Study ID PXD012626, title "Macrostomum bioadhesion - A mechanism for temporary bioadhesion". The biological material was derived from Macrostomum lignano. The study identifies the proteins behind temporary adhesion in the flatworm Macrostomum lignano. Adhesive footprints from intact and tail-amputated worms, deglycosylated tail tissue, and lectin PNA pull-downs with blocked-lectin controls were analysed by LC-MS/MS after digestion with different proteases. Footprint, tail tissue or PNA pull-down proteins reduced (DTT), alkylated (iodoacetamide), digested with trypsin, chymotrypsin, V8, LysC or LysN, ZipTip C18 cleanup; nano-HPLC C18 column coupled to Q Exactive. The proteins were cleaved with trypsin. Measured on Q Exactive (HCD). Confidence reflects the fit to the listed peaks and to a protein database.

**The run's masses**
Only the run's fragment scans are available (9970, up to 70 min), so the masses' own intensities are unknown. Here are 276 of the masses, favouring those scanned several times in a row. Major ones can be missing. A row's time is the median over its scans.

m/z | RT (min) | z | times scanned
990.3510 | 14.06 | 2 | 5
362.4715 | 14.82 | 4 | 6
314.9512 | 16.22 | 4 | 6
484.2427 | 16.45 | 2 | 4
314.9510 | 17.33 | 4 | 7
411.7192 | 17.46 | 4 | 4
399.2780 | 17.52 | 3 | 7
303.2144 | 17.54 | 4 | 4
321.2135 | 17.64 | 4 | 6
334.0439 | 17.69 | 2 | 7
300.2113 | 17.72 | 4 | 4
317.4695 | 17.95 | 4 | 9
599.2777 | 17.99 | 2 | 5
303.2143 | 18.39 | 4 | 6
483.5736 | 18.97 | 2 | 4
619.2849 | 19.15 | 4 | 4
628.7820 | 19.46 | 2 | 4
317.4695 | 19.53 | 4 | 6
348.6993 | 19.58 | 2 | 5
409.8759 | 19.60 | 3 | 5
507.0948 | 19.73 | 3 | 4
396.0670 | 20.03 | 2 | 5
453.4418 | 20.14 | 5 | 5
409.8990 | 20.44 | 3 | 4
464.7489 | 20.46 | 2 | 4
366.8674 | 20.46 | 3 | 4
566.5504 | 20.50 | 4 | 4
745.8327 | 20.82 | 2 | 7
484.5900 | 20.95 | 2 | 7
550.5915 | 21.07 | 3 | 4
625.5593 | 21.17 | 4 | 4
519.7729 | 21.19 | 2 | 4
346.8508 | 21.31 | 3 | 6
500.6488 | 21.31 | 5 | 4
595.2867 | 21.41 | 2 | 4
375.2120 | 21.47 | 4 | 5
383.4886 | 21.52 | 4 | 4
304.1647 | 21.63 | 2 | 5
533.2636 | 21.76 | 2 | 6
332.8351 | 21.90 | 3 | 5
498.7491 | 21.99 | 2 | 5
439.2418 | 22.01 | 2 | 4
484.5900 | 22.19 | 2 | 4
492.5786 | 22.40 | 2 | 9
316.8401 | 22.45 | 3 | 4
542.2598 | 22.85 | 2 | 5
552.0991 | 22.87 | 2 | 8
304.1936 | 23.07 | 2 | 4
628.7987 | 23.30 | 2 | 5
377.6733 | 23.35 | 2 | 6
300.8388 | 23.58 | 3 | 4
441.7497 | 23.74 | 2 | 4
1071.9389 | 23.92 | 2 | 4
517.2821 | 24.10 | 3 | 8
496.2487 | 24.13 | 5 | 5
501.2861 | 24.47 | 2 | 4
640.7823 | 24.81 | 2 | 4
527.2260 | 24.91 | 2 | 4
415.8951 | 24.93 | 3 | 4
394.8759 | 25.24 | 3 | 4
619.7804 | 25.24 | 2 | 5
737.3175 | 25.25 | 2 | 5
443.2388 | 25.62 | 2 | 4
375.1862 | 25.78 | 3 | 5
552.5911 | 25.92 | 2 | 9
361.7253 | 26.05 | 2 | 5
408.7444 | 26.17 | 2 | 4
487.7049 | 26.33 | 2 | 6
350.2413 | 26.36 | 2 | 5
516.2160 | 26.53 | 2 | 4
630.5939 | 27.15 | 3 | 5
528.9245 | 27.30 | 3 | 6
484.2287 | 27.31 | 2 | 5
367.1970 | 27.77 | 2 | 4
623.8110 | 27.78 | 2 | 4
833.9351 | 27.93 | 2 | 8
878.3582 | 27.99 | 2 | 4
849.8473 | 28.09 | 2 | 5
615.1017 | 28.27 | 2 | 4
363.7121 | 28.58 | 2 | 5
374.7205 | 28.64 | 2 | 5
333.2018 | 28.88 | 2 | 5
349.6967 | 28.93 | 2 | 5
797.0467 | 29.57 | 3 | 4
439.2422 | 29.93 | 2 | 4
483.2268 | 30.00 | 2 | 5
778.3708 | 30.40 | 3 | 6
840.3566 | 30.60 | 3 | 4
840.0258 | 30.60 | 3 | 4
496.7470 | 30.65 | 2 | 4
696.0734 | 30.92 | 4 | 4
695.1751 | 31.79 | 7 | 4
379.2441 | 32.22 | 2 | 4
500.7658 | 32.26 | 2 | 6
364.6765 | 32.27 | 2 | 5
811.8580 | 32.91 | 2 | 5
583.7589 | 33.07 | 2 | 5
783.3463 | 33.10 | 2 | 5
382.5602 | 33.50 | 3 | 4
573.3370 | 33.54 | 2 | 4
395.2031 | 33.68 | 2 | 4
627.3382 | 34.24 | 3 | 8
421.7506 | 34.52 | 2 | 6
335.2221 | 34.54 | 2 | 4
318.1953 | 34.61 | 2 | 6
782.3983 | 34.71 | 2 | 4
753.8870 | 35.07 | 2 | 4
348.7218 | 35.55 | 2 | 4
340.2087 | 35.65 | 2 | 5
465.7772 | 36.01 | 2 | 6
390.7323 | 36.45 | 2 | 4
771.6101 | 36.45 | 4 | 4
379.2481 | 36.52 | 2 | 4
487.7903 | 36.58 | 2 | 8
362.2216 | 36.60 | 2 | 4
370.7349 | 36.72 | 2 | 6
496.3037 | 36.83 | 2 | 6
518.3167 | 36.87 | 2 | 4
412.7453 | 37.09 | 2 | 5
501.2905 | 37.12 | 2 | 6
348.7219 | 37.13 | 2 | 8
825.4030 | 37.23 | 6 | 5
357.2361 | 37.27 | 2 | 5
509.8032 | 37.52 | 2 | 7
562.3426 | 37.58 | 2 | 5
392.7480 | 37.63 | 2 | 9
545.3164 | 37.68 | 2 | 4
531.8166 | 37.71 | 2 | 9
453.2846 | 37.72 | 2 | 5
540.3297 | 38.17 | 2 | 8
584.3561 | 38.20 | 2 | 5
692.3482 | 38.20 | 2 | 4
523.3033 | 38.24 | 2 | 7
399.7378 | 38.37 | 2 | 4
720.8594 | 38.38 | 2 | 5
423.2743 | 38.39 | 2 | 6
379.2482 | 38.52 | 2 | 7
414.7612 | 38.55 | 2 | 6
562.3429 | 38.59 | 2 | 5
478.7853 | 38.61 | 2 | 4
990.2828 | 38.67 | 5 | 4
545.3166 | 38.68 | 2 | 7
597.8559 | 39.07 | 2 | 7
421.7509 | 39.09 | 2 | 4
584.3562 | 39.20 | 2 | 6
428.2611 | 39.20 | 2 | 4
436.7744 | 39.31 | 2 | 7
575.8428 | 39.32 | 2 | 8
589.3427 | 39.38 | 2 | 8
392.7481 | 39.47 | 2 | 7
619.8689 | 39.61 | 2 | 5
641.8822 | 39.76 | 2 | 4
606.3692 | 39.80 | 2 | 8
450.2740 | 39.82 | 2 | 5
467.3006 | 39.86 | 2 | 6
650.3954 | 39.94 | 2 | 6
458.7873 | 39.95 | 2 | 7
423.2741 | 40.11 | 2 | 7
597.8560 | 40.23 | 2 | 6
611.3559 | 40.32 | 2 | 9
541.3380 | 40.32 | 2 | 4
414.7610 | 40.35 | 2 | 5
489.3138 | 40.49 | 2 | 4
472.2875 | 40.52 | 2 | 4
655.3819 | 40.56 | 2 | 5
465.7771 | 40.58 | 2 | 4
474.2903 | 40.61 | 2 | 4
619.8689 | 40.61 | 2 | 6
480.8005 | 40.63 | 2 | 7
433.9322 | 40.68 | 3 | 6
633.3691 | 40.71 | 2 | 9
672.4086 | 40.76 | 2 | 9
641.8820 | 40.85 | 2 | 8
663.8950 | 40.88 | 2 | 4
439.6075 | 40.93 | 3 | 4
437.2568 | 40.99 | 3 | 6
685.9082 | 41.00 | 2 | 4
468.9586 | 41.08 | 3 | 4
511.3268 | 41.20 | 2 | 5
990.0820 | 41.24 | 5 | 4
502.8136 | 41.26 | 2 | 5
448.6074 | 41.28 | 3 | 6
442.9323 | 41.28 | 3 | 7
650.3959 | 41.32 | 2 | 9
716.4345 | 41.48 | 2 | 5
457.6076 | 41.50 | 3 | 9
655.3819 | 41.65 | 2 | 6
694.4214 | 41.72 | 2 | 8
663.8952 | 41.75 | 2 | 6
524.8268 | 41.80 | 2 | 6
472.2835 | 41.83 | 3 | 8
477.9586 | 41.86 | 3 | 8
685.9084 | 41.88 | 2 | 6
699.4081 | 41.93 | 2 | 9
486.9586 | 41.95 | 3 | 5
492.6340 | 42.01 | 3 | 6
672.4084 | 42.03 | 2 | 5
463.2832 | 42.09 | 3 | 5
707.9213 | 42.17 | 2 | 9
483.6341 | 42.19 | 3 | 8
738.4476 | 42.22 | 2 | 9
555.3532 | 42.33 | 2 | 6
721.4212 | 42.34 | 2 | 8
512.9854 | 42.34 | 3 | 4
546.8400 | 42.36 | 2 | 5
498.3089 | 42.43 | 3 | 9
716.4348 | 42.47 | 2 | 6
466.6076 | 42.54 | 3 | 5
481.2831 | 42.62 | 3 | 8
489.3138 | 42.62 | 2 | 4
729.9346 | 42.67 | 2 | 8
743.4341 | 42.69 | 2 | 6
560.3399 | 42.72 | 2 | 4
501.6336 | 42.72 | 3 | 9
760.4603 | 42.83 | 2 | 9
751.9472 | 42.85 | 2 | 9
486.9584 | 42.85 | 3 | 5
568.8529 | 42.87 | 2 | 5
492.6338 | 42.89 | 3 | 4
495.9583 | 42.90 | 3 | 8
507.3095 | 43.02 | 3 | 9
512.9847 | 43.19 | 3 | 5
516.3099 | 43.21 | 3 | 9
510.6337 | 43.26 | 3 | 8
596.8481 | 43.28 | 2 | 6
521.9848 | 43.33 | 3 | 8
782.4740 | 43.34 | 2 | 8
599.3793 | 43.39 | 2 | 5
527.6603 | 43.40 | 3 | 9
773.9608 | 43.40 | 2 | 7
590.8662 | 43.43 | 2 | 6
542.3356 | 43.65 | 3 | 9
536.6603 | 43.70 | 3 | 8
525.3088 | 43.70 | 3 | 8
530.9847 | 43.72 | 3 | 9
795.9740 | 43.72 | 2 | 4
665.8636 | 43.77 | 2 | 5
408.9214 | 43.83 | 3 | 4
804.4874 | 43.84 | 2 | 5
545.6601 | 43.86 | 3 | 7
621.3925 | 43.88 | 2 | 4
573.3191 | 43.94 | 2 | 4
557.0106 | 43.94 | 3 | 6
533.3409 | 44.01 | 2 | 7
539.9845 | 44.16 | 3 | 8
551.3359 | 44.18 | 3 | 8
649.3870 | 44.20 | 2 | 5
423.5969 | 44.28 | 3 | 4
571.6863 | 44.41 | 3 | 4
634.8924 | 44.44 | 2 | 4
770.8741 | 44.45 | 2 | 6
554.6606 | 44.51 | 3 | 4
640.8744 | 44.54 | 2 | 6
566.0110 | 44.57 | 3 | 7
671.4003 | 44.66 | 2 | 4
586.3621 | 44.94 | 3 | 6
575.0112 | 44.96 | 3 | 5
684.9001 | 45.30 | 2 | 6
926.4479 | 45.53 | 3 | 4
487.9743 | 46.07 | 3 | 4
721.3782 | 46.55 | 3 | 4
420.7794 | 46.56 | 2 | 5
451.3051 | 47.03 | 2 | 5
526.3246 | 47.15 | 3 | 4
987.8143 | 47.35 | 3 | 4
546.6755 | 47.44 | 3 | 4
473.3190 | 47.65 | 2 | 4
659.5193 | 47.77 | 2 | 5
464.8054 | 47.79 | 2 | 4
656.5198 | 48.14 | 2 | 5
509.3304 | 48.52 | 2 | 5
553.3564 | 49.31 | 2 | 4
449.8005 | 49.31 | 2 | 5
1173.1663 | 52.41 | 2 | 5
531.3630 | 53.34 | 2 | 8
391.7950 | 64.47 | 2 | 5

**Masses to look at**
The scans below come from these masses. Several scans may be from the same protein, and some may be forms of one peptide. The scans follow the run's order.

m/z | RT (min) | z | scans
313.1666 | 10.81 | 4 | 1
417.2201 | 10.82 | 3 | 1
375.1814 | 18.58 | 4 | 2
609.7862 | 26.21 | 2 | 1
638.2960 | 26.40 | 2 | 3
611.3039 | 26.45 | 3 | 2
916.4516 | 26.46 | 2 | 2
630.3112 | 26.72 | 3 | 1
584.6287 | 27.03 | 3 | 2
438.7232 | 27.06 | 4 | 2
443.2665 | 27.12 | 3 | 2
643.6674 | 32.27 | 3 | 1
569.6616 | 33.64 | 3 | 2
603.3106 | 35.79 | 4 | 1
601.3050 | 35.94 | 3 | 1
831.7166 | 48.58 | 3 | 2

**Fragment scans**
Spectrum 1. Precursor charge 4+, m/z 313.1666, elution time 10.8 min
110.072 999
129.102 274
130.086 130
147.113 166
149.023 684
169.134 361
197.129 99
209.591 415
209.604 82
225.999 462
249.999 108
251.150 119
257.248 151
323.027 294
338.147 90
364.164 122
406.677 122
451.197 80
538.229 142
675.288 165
Interpretation: KPVLHHSSGC[Carbamidomethyl]K
Certainty: 99%
Lower-ranked matches: none in contention
From: GON domain-containing protein (A0A1I8G1P9)
Assigned peaks:
110.072	imm. H
129.102	y1-H2O
130.086	y1-NH3
147.113	y1
338.147	y6^2
364.164	y3
406.677	y7^2
451.197	y4
538.229	y5
675.288	y6

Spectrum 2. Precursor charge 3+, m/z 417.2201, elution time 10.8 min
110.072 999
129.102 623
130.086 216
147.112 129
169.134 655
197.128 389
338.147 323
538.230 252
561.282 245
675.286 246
The same neutral mass as scan 1, in a different charge state and at about the same time. Recurring here: scan 1's y1, y5, y6 and y6^2.
Interpretation: KPVLHHSSGC[Carbamidomethyl]K
Certainty: 90%
Lower-ranked matches: none in contention
From: GON domain-containing protein (A0A1I8G1P9)
Assigned peaks:
110.072	imm. H
129.102	y1-H2O
130.086	y1-NH3
147.112	y1
169.134	PV-CO internal
197.128	PV internal
338.147	y6^2
538.230	y5
561.282	y10^2
675.286	y6

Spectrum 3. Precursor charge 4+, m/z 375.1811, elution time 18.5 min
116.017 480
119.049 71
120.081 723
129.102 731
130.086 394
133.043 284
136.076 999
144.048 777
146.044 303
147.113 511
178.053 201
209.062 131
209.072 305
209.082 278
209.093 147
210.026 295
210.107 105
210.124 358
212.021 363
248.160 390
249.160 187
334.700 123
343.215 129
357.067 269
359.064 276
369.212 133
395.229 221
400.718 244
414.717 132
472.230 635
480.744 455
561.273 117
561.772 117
Interpretation: AQRRVGC[Carbamidomethyl]DC[Carbamidomethyl]FTK
Certainty: 98%
Lower-ranked matches: none in contention
From: GON domain-containing protein (A0A1I8G1P9)
Assigned peaks:
120.081	imm. F
129.102	y1-H2O
130.086	y1-NH3
133.043	imm. C(cam)
147.113	y1
248.160	y2
334.700	b6^2
395.229	y3
414.717	b7^2
472.230	b8^2

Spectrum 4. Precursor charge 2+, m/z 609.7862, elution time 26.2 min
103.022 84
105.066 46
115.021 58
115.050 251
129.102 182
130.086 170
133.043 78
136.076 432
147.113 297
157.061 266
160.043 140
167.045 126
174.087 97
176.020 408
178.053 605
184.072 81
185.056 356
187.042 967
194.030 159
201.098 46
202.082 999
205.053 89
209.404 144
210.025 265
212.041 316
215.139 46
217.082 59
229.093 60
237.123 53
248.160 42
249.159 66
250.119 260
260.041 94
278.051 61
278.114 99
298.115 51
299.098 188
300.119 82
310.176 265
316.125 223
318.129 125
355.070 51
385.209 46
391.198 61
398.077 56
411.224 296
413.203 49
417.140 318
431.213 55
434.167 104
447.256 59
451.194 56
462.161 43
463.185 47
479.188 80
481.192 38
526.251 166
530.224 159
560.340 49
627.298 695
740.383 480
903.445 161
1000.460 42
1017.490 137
Interpretation: SNNYITDTYK
Certainty: 99%
Lower-ranked matches: none in contention
From: GON domain-containing protein (A0A1I8G1P9)
Assigned peaks:
129.102	y1-H2O
130.086	y1-NH3
136.076	imm. Y
147.113	y1
174.087	a2
184.072	b2-H2O
185.056	b2-NH3
201.098	NN-CO internal
202.082	b2
215.139	IT internal
217.082	TD internal
229.093	NN internal
250.119	NY-CO internal
278.114	NY internal
298.115	b3-H2O
299.098	b3-NH3
300.119	TDT-H2O internal
310.176	y2
316.125	b3
318.129	TDT internal
391.198	NYI internal
411.224	y3
431.213	ITDT internal
451.194	a4
462.161	b4-NH3
479.188	b4
481.192	TDTY internal
526.251	y4
627.298	y5
740.383	y6
903.445	y7
1000.460	y8-NH3
1017.490	y8

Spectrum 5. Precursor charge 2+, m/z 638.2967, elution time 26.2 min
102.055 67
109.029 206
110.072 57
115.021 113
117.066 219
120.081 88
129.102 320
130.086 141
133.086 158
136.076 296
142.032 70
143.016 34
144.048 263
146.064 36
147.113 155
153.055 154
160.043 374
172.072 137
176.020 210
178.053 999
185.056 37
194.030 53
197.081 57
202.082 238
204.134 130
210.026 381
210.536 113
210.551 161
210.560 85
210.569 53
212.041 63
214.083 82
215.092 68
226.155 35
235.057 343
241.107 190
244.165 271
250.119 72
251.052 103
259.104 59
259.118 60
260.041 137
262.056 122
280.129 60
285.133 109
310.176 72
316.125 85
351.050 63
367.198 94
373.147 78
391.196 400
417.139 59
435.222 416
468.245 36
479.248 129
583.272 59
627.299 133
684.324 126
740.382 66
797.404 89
Interpretation: SNNYITD[Carbamidomethyl]TYK
Certainty: 20%
Lower-ranked matches: [Carbamidomethyl]-SNNYITDTYK (5%)
The site of the modification is ambiguous.
From: GON domain-containing protein (A0A1I8G1P9), if the peptide is right
Assigned peaks (top candidate):
129.102	y1-H2O
130.086	y1-NH3
136.076	imm. Y
147.113	y1
185.056	b2-NH3
202.082	b2
310.176	y2
316.125	b3
583.272	y4
684.324	y5
797.404	y6

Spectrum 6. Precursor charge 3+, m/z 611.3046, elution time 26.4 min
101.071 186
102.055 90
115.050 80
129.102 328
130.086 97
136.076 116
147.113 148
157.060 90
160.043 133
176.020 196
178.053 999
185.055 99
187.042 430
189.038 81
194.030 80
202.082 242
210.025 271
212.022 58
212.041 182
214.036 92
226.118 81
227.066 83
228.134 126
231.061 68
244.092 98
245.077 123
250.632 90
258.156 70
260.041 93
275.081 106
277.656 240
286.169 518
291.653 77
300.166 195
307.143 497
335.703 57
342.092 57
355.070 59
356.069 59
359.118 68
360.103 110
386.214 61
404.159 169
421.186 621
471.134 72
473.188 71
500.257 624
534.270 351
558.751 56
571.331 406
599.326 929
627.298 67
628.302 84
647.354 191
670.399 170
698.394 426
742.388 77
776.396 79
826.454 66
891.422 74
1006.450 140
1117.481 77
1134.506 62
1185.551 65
Interpretation: TRQNVVQDDELINC[Carbamidomethyl]K
Certainty: 99%
Lower-ranked matches: none in contention
From: GON domain-containing protein (A0A1I8G1P9)
Assigned peaks:
101.071	imm. Q
102.055	imm. E
129.102	y1-H2O
130.086	y1-NH3
147.113	y1
227.066	DE-H2O internal
228.134	VQ internal
231.061	DD internal
244.092	QD internal
245.077	DE internal
250.632	b4^2
258.156	b2
275.081	NC[Carbamidomethyl] internal
291.653	b5-NH3^2
300.166	b5^2
307.143	y2
342.092	DDE-H2O internal
359.118	QDD internal
360.103	DDE internal
386.214	b3
404.159	y3-NH3
421.186	y3
473.188	DDEL internal
500.257	b4
534.270	y4
558.751	y9-H2O^2
571.331	a5
599.326	b5
647.354	y5
670.399	a6
698.394	b6
776.396	y6
826.454	b7
891.422	y7
1006.450	y8
1117.481	y9-NH3
1134.506	y9
1185.551	b10

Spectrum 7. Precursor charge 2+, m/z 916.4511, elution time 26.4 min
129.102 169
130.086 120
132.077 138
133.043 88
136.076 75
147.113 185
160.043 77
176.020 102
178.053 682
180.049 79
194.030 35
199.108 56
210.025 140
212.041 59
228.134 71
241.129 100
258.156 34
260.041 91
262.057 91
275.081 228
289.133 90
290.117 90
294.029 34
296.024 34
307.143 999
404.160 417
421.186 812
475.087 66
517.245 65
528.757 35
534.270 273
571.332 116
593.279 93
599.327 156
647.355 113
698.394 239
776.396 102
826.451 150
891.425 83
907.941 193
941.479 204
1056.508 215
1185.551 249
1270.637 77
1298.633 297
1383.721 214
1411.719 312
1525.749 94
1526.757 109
Same neutral mass as scan 6, at another charge and at about the same time. Shared peaks include scan 6's b10, y1, y2, y3, y4, y5, y6 and y7.
Interpretation: TRQNVVQDDELINC[Carbamidomethyl]K
Certainty: 99%
Lower-ranked matches: none in contention
From: GON domain-containing protein (A0A1I8G1P9)
Assigned peaks:
129.102	y1-H2O
130.086	y1-NH3
133.043	imm. C(cam)
147.113	y1
228.134	VQ internal
241.129	b2-NH3
258.156	b2
275.081	NC[Carbamidomethyl] internal
289.133	y2-H2O
290.117	y2-NH3
307.143	y2
404.160	y3-NH3
421.186	y3
517.245	y4-NH3
528.757	b9^2
534.270	y4
571.332	a5
593.279	b10^2
599.327	b5
647.355	y5
698.394	b6
776.396	y6
826.451	b7
891.425	y7
907.941	precursor-NH3^2
941.479	b8
1056.508	b9
1185.551	b10
1270.637	a11
1298.633	b11
1383.721	a12
1411.719	b12
1525.749	b13
1526.757	b13+i

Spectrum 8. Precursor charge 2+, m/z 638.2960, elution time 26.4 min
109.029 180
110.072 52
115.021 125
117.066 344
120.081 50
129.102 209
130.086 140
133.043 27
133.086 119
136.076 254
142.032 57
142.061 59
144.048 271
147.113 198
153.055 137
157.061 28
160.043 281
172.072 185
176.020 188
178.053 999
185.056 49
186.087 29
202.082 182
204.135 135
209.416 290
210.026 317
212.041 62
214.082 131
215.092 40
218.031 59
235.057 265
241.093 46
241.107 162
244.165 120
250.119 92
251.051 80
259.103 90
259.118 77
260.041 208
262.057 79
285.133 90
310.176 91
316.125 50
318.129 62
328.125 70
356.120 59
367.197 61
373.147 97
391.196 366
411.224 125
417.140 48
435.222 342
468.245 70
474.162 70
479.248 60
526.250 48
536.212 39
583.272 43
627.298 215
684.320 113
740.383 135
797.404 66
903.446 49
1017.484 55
Relative to scan 4, the neutral mass is about 57.02 Da heavier. Shared peaks include scan 4's y1, y2, y3, y4, y5, y6, y7 and y8. Moved by the same mass: scan 4's b2 to 259.103, b3 to 373.147, b4 to 536.212.
Interpretation: [Carbamidomethyl]-SNNYITDTYK
Certainty: 70%
Lower-ranked matches: none in contention
From: GON domain-containing protein (A0A1I8G1P9), if the peptide is right
Assigned peaks:
117.066	a1
129.102	y1-H2O
130.086	y1-NH3
136.076	imm. Y
147.113	y1
241.093	b2-H2O
259.103	b2
310.176	y2
318.129	TDT internal
356.120	b3-NH3
373.147	b3
391.196	NYI internal
411.224	y3
526.250	y4
536.212	b4
627.298	y5
740.383	y6
903.446	y7
1017.484	y8

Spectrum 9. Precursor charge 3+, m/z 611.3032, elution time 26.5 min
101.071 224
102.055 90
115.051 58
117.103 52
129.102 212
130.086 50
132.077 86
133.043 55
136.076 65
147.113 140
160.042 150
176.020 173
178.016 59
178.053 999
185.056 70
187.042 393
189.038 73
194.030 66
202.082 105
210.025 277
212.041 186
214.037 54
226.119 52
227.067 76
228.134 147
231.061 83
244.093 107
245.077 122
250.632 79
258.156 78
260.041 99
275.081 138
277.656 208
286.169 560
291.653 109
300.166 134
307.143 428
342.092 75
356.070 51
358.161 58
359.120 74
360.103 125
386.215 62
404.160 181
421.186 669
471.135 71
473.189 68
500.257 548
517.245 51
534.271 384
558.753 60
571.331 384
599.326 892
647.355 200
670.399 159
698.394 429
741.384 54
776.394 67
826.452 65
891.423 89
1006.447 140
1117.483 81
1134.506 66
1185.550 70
The same neutral mass as scan 7, at another charge and at about the same time. The peaks in common include that scan's b10, y1, y2, y3, y4, y5, y6 and y7.
Interpretation: TRQNVVQDDELINC[Carbamidomethyl]K
Certainty: 99%
Lower-ranked matches: none in contention
From: GON domain-containing protein (A0A1I8G1P9)
Assigned peaks:
101.071	imm. Q
102.055	imm. E
129.102	y1-H2O
130.086	y1-NH3
133.043	imm. C(cam)
147.113	y1
227.067	DE-H2O internal
228.134	VQ internal
231.061	DD internal
244.093	QD internal
245.077	DE internal
250.632	b4^2
258.156	b2
275.081	NC[Carbamidomethyl] internal
291.653	b5-NH3^2
300.166	b5^2
307.143	y2
342.092	DDE-H2O internal
358.161	DEL internal
359.120	QDD internal
360.103	DDE internal
386.215	b3
404.160	y3-NH3
421.186	y3
473.189	DDEL internal
500.257	b4
517.245	y4-NH3
534.271	y4
558.753	y9-H2O^2
571.331	a5
599.326	b5
647.355	y5
670.399	a6
698.394	b6
776.394	y6
826.452	b7
891.423	y7
1006.447	y8
1117.483	y9-NH3
1134.506	y9
1185.550	b10

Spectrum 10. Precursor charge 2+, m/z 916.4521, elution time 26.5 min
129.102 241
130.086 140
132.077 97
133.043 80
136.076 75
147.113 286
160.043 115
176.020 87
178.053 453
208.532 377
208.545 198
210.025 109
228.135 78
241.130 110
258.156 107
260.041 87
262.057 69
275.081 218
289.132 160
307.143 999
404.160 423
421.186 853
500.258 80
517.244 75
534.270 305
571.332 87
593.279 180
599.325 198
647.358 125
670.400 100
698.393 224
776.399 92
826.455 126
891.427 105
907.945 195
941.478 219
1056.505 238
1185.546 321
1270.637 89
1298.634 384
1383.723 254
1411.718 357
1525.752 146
The same neutral mass as scan 9, in a different charge state and at about the same time. The peaks in common include that scan's b10, y1, y2, y3, y4, y5, y6 and y7.
Interpretation: TRQNVVQDDELINC[Carbamidomethyl]K
Certainty: 99%
Lower-ranked matches: none in contention
From: GON domain-containing protein (A0A1I8G1P9)
Assigned peaks:
129.102	y1-H2O
130.086	y1-NH3
133.043	imm. C(cam)
147.113	y1
228.135	VQ internal
241.130	b2-NH3
258.156	b2
275.081	NC[Carbamidomethyl] internal
289.132	y2-H2O
307.143	y2
404.160	y3-NH3
421.186	y3
500.258	b4
517.244	y4-NH3
534.270	y4
571.332	a5
593.279	b10^2
599.325	b5
647.358	y5
670.400	a6
698.393	b6
776.399	y6
826.455	b7
891.427	y7
907.945	precursor-NH3^2
941.478	b8
1056.505	b9
1185.546	b10
1270.637	a11
1298.634	b11
1383.723	a12
1411.718	b12
1525.752	b13

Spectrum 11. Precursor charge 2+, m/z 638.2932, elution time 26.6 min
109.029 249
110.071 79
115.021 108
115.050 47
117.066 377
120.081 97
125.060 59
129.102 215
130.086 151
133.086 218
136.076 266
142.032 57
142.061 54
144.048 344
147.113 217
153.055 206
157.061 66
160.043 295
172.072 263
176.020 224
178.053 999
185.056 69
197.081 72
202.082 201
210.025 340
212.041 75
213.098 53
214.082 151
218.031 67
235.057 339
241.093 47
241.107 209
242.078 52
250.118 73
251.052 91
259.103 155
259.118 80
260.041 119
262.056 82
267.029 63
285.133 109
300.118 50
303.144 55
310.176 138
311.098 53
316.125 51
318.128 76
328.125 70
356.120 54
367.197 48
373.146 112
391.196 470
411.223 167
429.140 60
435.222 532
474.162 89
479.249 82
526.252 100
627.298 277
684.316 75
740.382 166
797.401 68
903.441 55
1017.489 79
Compared with scan 4, this peptide measures about 57.01 Da heavier. Shared peaks include that scan's y1, y2, y3, y4, y5, y6, y7 and y8. Shifted by that mass: scan 4's b2 to 259.103, b3 to 373.146.
Interpretation: [Carbamidomethyl]-SNNYITDTYK
Certainty: 65%
Lower-ranked matches: none in contention
From: GON domain-containing protein (A0A1I8G1P9), if the peptide is right
Assigned peaks:
117.066	a1
129.102	y1-H2O
130.086	y1-NH3
136.076	imm. Y
147.113	y1
241.093	b2-H2O
242.078	b2-NH3
259.103	b2
300.118	TDT-H2O internal
310.176	y2
318.128	TDT internal
356.120	b3-NH3
373.146	b3
391.196	NYI internal
411.223	y3
526.252	y4
627.298	y5
740.382	y6
903.441	y7
1017.489	y8

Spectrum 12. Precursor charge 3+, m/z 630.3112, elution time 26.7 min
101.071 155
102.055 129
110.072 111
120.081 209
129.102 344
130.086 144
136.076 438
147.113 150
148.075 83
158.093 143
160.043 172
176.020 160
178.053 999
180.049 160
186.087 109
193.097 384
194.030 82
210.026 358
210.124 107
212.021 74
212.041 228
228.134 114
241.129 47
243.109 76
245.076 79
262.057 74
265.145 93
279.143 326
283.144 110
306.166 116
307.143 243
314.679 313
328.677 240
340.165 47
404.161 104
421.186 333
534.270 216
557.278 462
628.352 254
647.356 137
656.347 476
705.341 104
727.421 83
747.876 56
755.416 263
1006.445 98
Compared with scan 6, this peptide measures about 57.02 Da heavier. Recurring here: scan 6's y1, y2, y3, y4, y5 and y8. Moved by the same mass, divided by the ion's charge: scan 6's b4 to 557.278, b4^2 to 279.143, b5 to 656.347, b5^2 to 328.677, b6 to 755.416.
Interpretation: [Carbamidomethyl]-TRQNVVQDDELINC[Carbamidomethyl]K
Certainty: 70%
Lower-ranked matches: none in contention
From: GON domain-containing protein (A0A1I8G1P9), if the peptide is right
Assigned peaks:
101.071	imm. Q
102.055	imm. E
129.102	y1-H2O
130.086	y1-NH3
147.113	y1
158.093	b2^2
279.143	b4^2
307.143	y2
328.677	b5^2
404.161	y3-NH3
421.186	y3
534.270	y4
557.278	b4
628.352	a5
647.356	y5
656.347	b5
727.421	a6
755.416	b6
1006.445	y8

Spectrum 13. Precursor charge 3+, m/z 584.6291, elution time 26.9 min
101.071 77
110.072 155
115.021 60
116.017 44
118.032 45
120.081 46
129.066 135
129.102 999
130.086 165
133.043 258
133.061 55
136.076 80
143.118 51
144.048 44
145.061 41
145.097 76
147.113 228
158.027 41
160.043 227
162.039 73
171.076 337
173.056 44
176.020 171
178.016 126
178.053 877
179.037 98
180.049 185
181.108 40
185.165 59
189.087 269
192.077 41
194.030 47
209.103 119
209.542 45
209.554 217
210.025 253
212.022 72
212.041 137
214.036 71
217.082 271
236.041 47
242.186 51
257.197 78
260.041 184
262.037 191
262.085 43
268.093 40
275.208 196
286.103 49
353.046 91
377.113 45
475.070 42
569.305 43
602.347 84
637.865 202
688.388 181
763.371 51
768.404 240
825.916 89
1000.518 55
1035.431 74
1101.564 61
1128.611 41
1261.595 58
Interpretation: TDC[Carbamidomethyl]TASGWRTDIIKK
Certainty: 99%
Lower-ranked matches: none in contention
From: GON domain-containing protein (A0A1I8G1P9)
Assigned peaks:
129.102	y1-H2O
130.086	y1-NH3
133.043	imm. C(cam)
147.113	y1
189.087	a2
217.082	b2
257.197	y2-H2O
275.208	y2
377.113	b3
602.347	y10^2
637.865	y11^2
688.388	y12^2
768.404	y13^2
825.916	y14^2
1035.431	b9

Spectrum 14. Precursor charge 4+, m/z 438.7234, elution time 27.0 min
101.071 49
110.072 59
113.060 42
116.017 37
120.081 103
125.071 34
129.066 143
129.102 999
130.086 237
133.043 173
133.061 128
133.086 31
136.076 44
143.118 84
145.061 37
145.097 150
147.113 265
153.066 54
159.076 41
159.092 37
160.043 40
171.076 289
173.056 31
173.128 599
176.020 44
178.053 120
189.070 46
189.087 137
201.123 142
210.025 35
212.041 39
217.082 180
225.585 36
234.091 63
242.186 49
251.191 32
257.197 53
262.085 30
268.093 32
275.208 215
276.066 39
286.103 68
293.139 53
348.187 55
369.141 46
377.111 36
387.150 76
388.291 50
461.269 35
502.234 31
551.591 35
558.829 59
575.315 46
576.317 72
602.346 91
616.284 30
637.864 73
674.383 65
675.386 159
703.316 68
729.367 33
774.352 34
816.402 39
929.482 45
Same neutral mass as scan 13, at another charge and at about the same time. The peaks in common include scan 13's b2, b3, y1, y2, y10^2 and y11^2.
Interpretation: TDC[Carbamidomethyl]TASGWRTDIIKK
Certainty: 99%
Lower-ranked matches: none in contention
From: GON domain-containing protein (A0A1I8G1P9)
Assigned peaks:
129.102	y1-H2O
130.086	y1-NH3
133.043	imm. C(cam)
147.113	y1
159.092	imm. W
189.087	a2
217.082	b2
251.191	y4^2
257.197	y2-H2O
275.208	y2
377.111	b3
388.291	y3
558.829	y9^2
602.346	y10^2
637.864	y11^2

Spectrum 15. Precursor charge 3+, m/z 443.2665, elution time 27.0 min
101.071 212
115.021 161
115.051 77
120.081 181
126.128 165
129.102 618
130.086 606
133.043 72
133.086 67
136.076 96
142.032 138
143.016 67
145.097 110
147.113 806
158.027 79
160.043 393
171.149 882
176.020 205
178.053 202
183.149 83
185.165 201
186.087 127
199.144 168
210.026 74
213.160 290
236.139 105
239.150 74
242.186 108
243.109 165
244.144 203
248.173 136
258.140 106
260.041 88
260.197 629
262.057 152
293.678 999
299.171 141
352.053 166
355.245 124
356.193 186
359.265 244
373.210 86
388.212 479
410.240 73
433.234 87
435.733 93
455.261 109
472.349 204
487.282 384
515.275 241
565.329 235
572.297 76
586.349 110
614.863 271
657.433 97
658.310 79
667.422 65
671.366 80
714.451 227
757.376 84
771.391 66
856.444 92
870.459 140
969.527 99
Interpretation: VVRC[Carbamidomethyl]VGGQLVIK
Certainty: 99%
Lower-ranked matches: none in contention
From: GON domain-containing protein (A0A1I8G1P9)
Assigned peaks:
101.071	imm. Q
115.051	GG internal
129.102	y1-H2O
130.086	y1-NH3
133.043	imm. C(cam)
147.113	y1
171.149	a2
185.165	LV-CO internal
186.087	GQ internal
199.144	b2
213.160	LV internal
242.186	y2-H2O
243.109	GGQ internal
258.140	b4^2
260.197	y2
299.171	GQL internal
355.245	b3
356.193	GGQL internal
359.265	y3
472.349	y4
487.282	y9^2
515.275	b4
565.329	y10^2
614.863	y11^2
657.433	y6
671.366	b6
714.451	y7
856.444	b8
969.527	b9

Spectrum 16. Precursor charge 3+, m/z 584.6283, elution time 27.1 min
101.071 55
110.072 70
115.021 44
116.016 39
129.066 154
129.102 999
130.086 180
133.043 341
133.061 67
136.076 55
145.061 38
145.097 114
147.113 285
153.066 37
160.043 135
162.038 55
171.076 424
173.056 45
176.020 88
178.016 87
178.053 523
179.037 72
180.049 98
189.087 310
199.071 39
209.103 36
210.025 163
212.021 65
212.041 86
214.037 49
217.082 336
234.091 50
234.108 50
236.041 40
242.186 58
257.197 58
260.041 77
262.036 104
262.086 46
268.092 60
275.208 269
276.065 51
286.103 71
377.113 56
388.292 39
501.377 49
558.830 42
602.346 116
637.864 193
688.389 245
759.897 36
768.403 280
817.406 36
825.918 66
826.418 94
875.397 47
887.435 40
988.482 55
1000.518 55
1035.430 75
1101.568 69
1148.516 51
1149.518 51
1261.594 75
Same neutral mass as scan 14, at another charge and at about the same time. Shared peaks include scan 14's b2, b3, y1, y2, y3, y9^2, y10^2 and y11^2.
Interpretation: TDC[Carbamidomethyl]TASGWRTDIIKK
Certainty: 99%
Lower-ranked matches: none in contention
From: GON domain-containing protein (A0A1I8G1P9)
Assigned peaks:
129.102	y1-H2O
130.086	y1-NH3
133.043	imm. C(cam)
147.113	y1
189.087	a2
199.071	b2-H2O
217.082	b2
257.197	y2-H2O
275.208	y2
377.113	b3
388.292	y3
501.377	y4
558.830	y9^2
602.346	y10^2
637.864	y11^2
688.389	y12^2
768.403	y13^2
817.406	y14-NH3^2
825.918	y14^2
826.418	y14^2+i
1035.430	b9

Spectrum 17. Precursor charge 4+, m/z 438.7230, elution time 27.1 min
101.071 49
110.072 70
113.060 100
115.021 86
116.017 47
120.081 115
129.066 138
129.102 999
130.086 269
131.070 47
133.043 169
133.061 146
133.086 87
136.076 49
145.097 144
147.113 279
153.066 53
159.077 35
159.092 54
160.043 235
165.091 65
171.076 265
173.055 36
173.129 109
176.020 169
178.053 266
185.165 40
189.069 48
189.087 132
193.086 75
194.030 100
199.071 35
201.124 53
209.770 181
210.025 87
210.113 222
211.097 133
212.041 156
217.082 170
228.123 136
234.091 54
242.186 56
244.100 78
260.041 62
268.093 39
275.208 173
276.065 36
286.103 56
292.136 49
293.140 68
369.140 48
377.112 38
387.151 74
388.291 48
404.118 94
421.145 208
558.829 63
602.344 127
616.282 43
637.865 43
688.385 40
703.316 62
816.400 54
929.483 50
Same neutral mass as scan 16, at another charge and at about the same time. The peaks in common include scan 16's b3, y1, y2, y3, y9^2, y10^2, y11^2 and y12^2.
Interpretation: TDC[Carbamidomethyl]TASGWRTDIIKK
Certainty: 99%
Lower-ranked matches: none in contention
From: GON domain-containing protein (A0A1I8G1P9)
Assigned peaks:
129.102	y1-H2O
130.086	y1-NH3
133.043	imm. C(cam)
147.113	y1
159.092	imm. W
189.087	a2
199.071	b2-H2O
217.082	b2
275.208	y2
377.112	b3
388.291	y3
558.829	y9^2
602.344	y10^2
637.865	y11^2
688.385	y12^2

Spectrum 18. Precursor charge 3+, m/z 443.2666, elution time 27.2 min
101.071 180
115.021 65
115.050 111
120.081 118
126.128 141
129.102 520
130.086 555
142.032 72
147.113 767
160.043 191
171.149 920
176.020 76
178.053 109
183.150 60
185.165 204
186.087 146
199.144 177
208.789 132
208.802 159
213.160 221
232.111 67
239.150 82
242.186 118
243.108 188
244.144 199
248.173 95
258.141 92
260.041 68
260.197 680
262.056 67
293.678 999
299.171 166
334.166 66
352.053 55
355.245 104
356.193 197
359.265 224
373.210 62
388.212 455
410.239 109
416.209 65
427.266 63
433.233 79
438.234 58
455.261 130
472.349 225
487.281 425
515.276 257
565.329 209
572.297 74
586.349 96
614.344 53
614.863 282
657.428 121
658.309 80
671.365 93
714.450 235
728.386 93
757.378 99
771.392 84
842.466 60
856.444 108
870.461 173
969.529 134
The same precursor as scan 15 and at about the same time. Shared peaks include scan 15's y2, y3, y4, y6, y7, y9^2, y10^2 and y11^2.
Interpretation: VVRC[Carbamidomethyl]VGGQLVIK
Certainty: 99%
Lower-ranked matches: none in contention
From: GON domain-containing protein (A0A1I8G1P9)
Assigned peaks:
101.071	imm. Q
115.050	GG internal
129.102	y1-H2O
130.086	y1-NH3
147.113	y1
171.149	a2
185.165	LV-CO internal
186.087	GQ internal
199.144	b2
213.160	LV internal
242.186	y2-H2O
243.108	GGQ internal
258.141	b4^2
260.197	y2
299.171	GQL internal
355.245	b3
356.193	GGQL internal
359.265	y3
416.209	VRC[Carbamidomethyl] internal
472.349	y4
487.281	y9^2
515.276	b4
565.329	y10^2
586.349	a5
614.344	b5
614.863	y11^2
657.428	y6
671.365	b6
714.450	y7
728.386	b7
856.444	b8
969.529	b9

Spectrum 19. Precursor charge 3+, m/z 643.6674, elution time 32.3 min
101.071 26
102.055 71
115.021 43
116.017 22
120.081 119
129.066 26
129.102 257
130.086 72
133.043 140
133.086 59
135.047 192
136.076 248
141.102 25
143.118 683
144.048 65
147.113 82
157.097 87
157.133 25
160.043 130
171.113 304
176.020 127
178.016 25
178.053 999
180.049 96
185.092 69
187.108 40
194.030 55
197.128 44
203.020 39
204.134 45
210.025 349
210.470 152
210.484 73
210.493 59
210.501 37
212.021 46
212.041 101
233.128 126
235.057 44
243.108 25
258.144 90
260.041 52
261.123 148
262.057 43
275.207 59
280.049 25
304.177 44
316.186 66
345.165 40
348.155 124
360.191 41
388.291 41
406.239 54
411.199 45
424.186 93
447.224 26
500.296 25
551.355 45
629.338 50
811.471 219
Interpretation: AVSPYVNQC[Carbamidomethyl]VPYYLKK
Certainty: 90%
Lower-ranked matches: none in contention
From: GON domain-containing protein (A0A1I8G1P9)
Assigned peaks:
101.071	imm. Q
129.102	y1-H2O
130.086	y1-NH3
133.043	imm. C(cam)
136.076	imm. Y
143.118	a2
147.113	y1
171.113	b2
258.144	b3
275.207	y2
348.155	SPY internal
360.191	PYV internal
388.291	y3
406.239	y6^2
424.186	PYY internal
447.224	VSPY internal
551.355	y4
811.471	y6

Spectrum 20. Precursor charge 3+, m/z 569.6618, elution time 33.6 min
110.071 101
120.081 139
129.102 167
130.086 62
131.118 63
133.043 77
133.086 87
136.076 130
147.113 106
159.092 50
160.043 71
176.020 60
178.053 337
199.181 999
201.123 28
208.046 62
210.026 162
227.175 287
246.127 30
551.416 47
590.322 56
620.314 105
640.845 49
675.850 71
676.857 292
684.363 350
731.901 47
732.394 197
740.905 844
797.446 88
Interpretation: LIISTWRQFSARTK
Certainty: 90%
Lower-ranked matches: none in contention
From: GON domain-containing protein (A0A1I8G1P9)
Assigned peaks:
120.081	imm. F
129.102	y1-H2O
130.086	y1-NH3
147.113	y1
159.092	imm. W
199.181	a2
201.123	IS internal
227.175	b2
590.322	y9^2
640.845	y10^2
675.850	y11-NH3^2
684.363	y11^2
731.901	y12-H2O^2
732.394	y12-NH3^2
740.905	y12^2
797.446	y13^2

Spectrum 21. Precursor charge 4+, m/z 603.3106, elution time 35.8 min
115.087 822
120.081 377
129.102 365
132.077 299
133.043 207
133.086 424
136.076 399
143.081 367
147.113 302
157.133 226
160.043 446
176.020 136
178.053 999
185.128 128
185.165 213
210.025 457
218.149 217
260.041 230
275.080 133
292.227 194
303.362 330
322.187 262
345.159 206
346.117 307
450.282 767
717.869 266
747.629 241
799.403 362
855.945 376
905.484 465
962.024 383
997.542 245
Interpretation: AANC[Carbamidomethyl]ALVIYHNRYWIDFRK
Certainty: 99%
Lower-ranked matches: none in contention
From: GON domain-containing protein (A0A1I8G1P9)
Assigned peaks:
115.087	a2
120.081	imm. F
129.102	y1-H2O
133.043	imm. C(cam)
136.076	imm. Y
143.081	b2
147.113	y1
157.133	AL-CO internal
185.128	AL internal
275.080	NC[Carbamidomethyl] internal
345.159	C[Carbamidomethyl]AL internal
346.117	ANC[Carbamidomethyl] internal
450.282	y3
717.869	y10^2
799.403	y11^2
855.945	y12^2
905.484	y13^2
962.024	y14^2
997.542	y15^2

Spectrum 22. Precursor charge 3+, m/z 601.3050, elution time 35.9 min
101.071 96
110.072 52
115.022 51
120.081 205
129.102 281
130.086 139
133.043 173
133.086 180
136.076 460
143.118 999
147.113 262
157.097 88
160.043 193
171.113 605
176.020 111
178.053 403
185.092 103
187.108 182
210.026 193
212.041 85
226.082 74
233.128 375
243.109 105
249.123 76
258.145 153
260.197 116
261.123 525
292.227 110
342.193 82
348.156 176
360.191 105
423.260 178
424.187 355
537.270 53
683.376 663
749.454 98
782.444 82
Interpretation: AVSPYVNQC[Carbamidomethyl]VPYYLK selected as M+1
Certainty: 99%
Lower-ranked matches: none in contention
From: GON domain-containing protein (A0A1I8G1P9)
Assigned peaks:
101.071	imm. Q
129.102	y1-H2O
130.086	y1-NH3
133.043	imm. C(cam)
136.076	imm. Y
143.118	a2
147.113	y1
157.097	SP-CO internal
171.113	b2
185.092	SP internal
187.108	VS internal
233.128	PY-CO internal
243.109	NQ internal
258.145	b3
260.197	y2
261.123	PY internal
342.193	y5^2
348.156	SPY internal
360.191	PYV internal
423.260	y3
424.187	PYY internal
537.270	PYYL internal
683.376	y5
782.444	y6

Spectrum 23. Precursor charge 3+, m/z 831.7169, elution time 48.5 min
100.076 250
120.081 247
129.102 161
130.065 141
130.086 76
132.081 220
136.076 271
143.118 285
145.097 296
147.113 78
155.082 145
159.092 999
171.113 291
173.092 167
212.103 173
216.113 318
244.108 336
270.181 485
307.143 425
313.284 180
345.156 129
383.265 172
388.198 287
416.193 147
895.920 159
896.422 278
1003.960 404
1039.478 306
Interpretation: ATGWATDYISEARVMLNC[Carbamidomethyl]FC[Carbamidomethyl]K
Certainty: 90%
Lower-ranked matches: none in contention
From: GON domain-containing protein (A0A1I8G1P9)
Assigned peaks:
120.081	imm. F
129.102	y1-H2O
130.086	y1-NH3
136.076	imm. Y
145.097	a2
147.113	y1
155.082	b2-H2O
159.092	imm. W
173.092	b2
212.103	b3-H2O
216.113	GW-CO internal
244.108	GW internal
307.143	y2
345.156	TGW internal
388.198	a4
416.193	b4
895.920	y14^2
896.422	y14^2+i
1003.960	y16^2
1039.478	y17^2

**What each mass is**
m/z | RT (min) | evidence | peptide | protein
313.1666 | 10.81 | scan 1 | KPVLHHSSGC[Carbamidomethyl]K | GON domain-containing protein (A0A1I8G1P9)
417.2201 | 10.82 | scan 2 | KPVLHHSSGC[Carbamidomethyl]K | GON domain-containing protein (A0A1I8G1P9)
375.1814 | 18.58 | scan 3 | AQRRVGC[Carbamidomethyl]DC[Carbamidomethyl]FTK | GON domain-containing protein (A0A1I8G1P9)
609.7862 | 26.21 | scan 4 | SNNYITDTYK | GON domain-containing protein (A0A1I8G1P9)
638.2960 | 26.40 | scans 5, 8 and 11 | [Carbamidomethyl]-SNNYITDTYK (uncertain) | GON domain-containing protein (A0A1I8G1P9), if the peptide is right
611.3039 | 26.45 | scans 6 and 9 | TRQNVVQDDELINC[Carbamidomethyl]K | GON domain-containing protein (A0A1I8G1P9)
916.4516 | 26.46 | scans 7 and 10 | TRQNVVQDDELINC[Carbamidomethyl]K | GON domain-containing protein (A0A1I8G1P9)
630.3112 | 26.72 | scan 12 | [Carbamidomethyl]-TRQNVVQDDELINC[Carbamidomethyl]K (uncertain) | GON domain-containing protein (A0A1I8G1P9), if the peptide is right
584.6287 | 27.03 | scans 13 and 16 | TDC[Carbamidomethyl]TASGWRTDIIKK | GON domain-containing protein (A0A1I8G1P9)
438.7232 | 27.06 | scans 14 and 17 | TDC[Carbamidomethyl]TASGWRTDIIKK | GON domain-containing protein (A0A1I8G1P9)
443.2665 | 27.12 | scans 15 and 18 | VVRC[Carbamidomethyl]VGGQLVIK | GON domain-containing protein (A0A1I8G1P9)
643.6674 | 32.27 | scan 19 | AVSPYVNQC[Carbamidomethyl]VPYYLKK | GON domain-containing protein (A0A1I8G1P9)
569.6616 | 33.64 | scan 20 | LIISTWRQFSARTK | GON domain-containing protein (A0A1I8G1P9)
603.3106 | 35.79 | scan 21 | AANC[Carbamidomethyl]ALVIYHNRYWIDFRK | GON domain-containing protein (A0A1I8G1P9)
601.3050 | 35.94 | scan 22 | AVSPYVNQC[Carbamidomethyl]VPYYLK selected as M+1 | GON domain-containing protein (A0A1I8G1P9)
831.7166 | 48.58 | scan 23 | ATGWATDYISEARVMLNC[Carbamidomethyl]FC[Carbamidomethyl]K | GON domain-containing protein (A0A1I8G1P9)

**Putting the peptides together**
- Scans 1, 2, 3, 4, 6, 7, 9, 10, 13, 14, 15, 16, 17, 18, 19, 20, 21, 22 and 23: 11 peptides of GON domain-containing protein (A0A1I8G1P9). These scans cover residues 105-119, 129-147, 219-239, 297-329, 487-500, 524-538, 569-580 and 588-603 of its 4800 residues. Scans 5, 8, 11 and 12 may belong here too.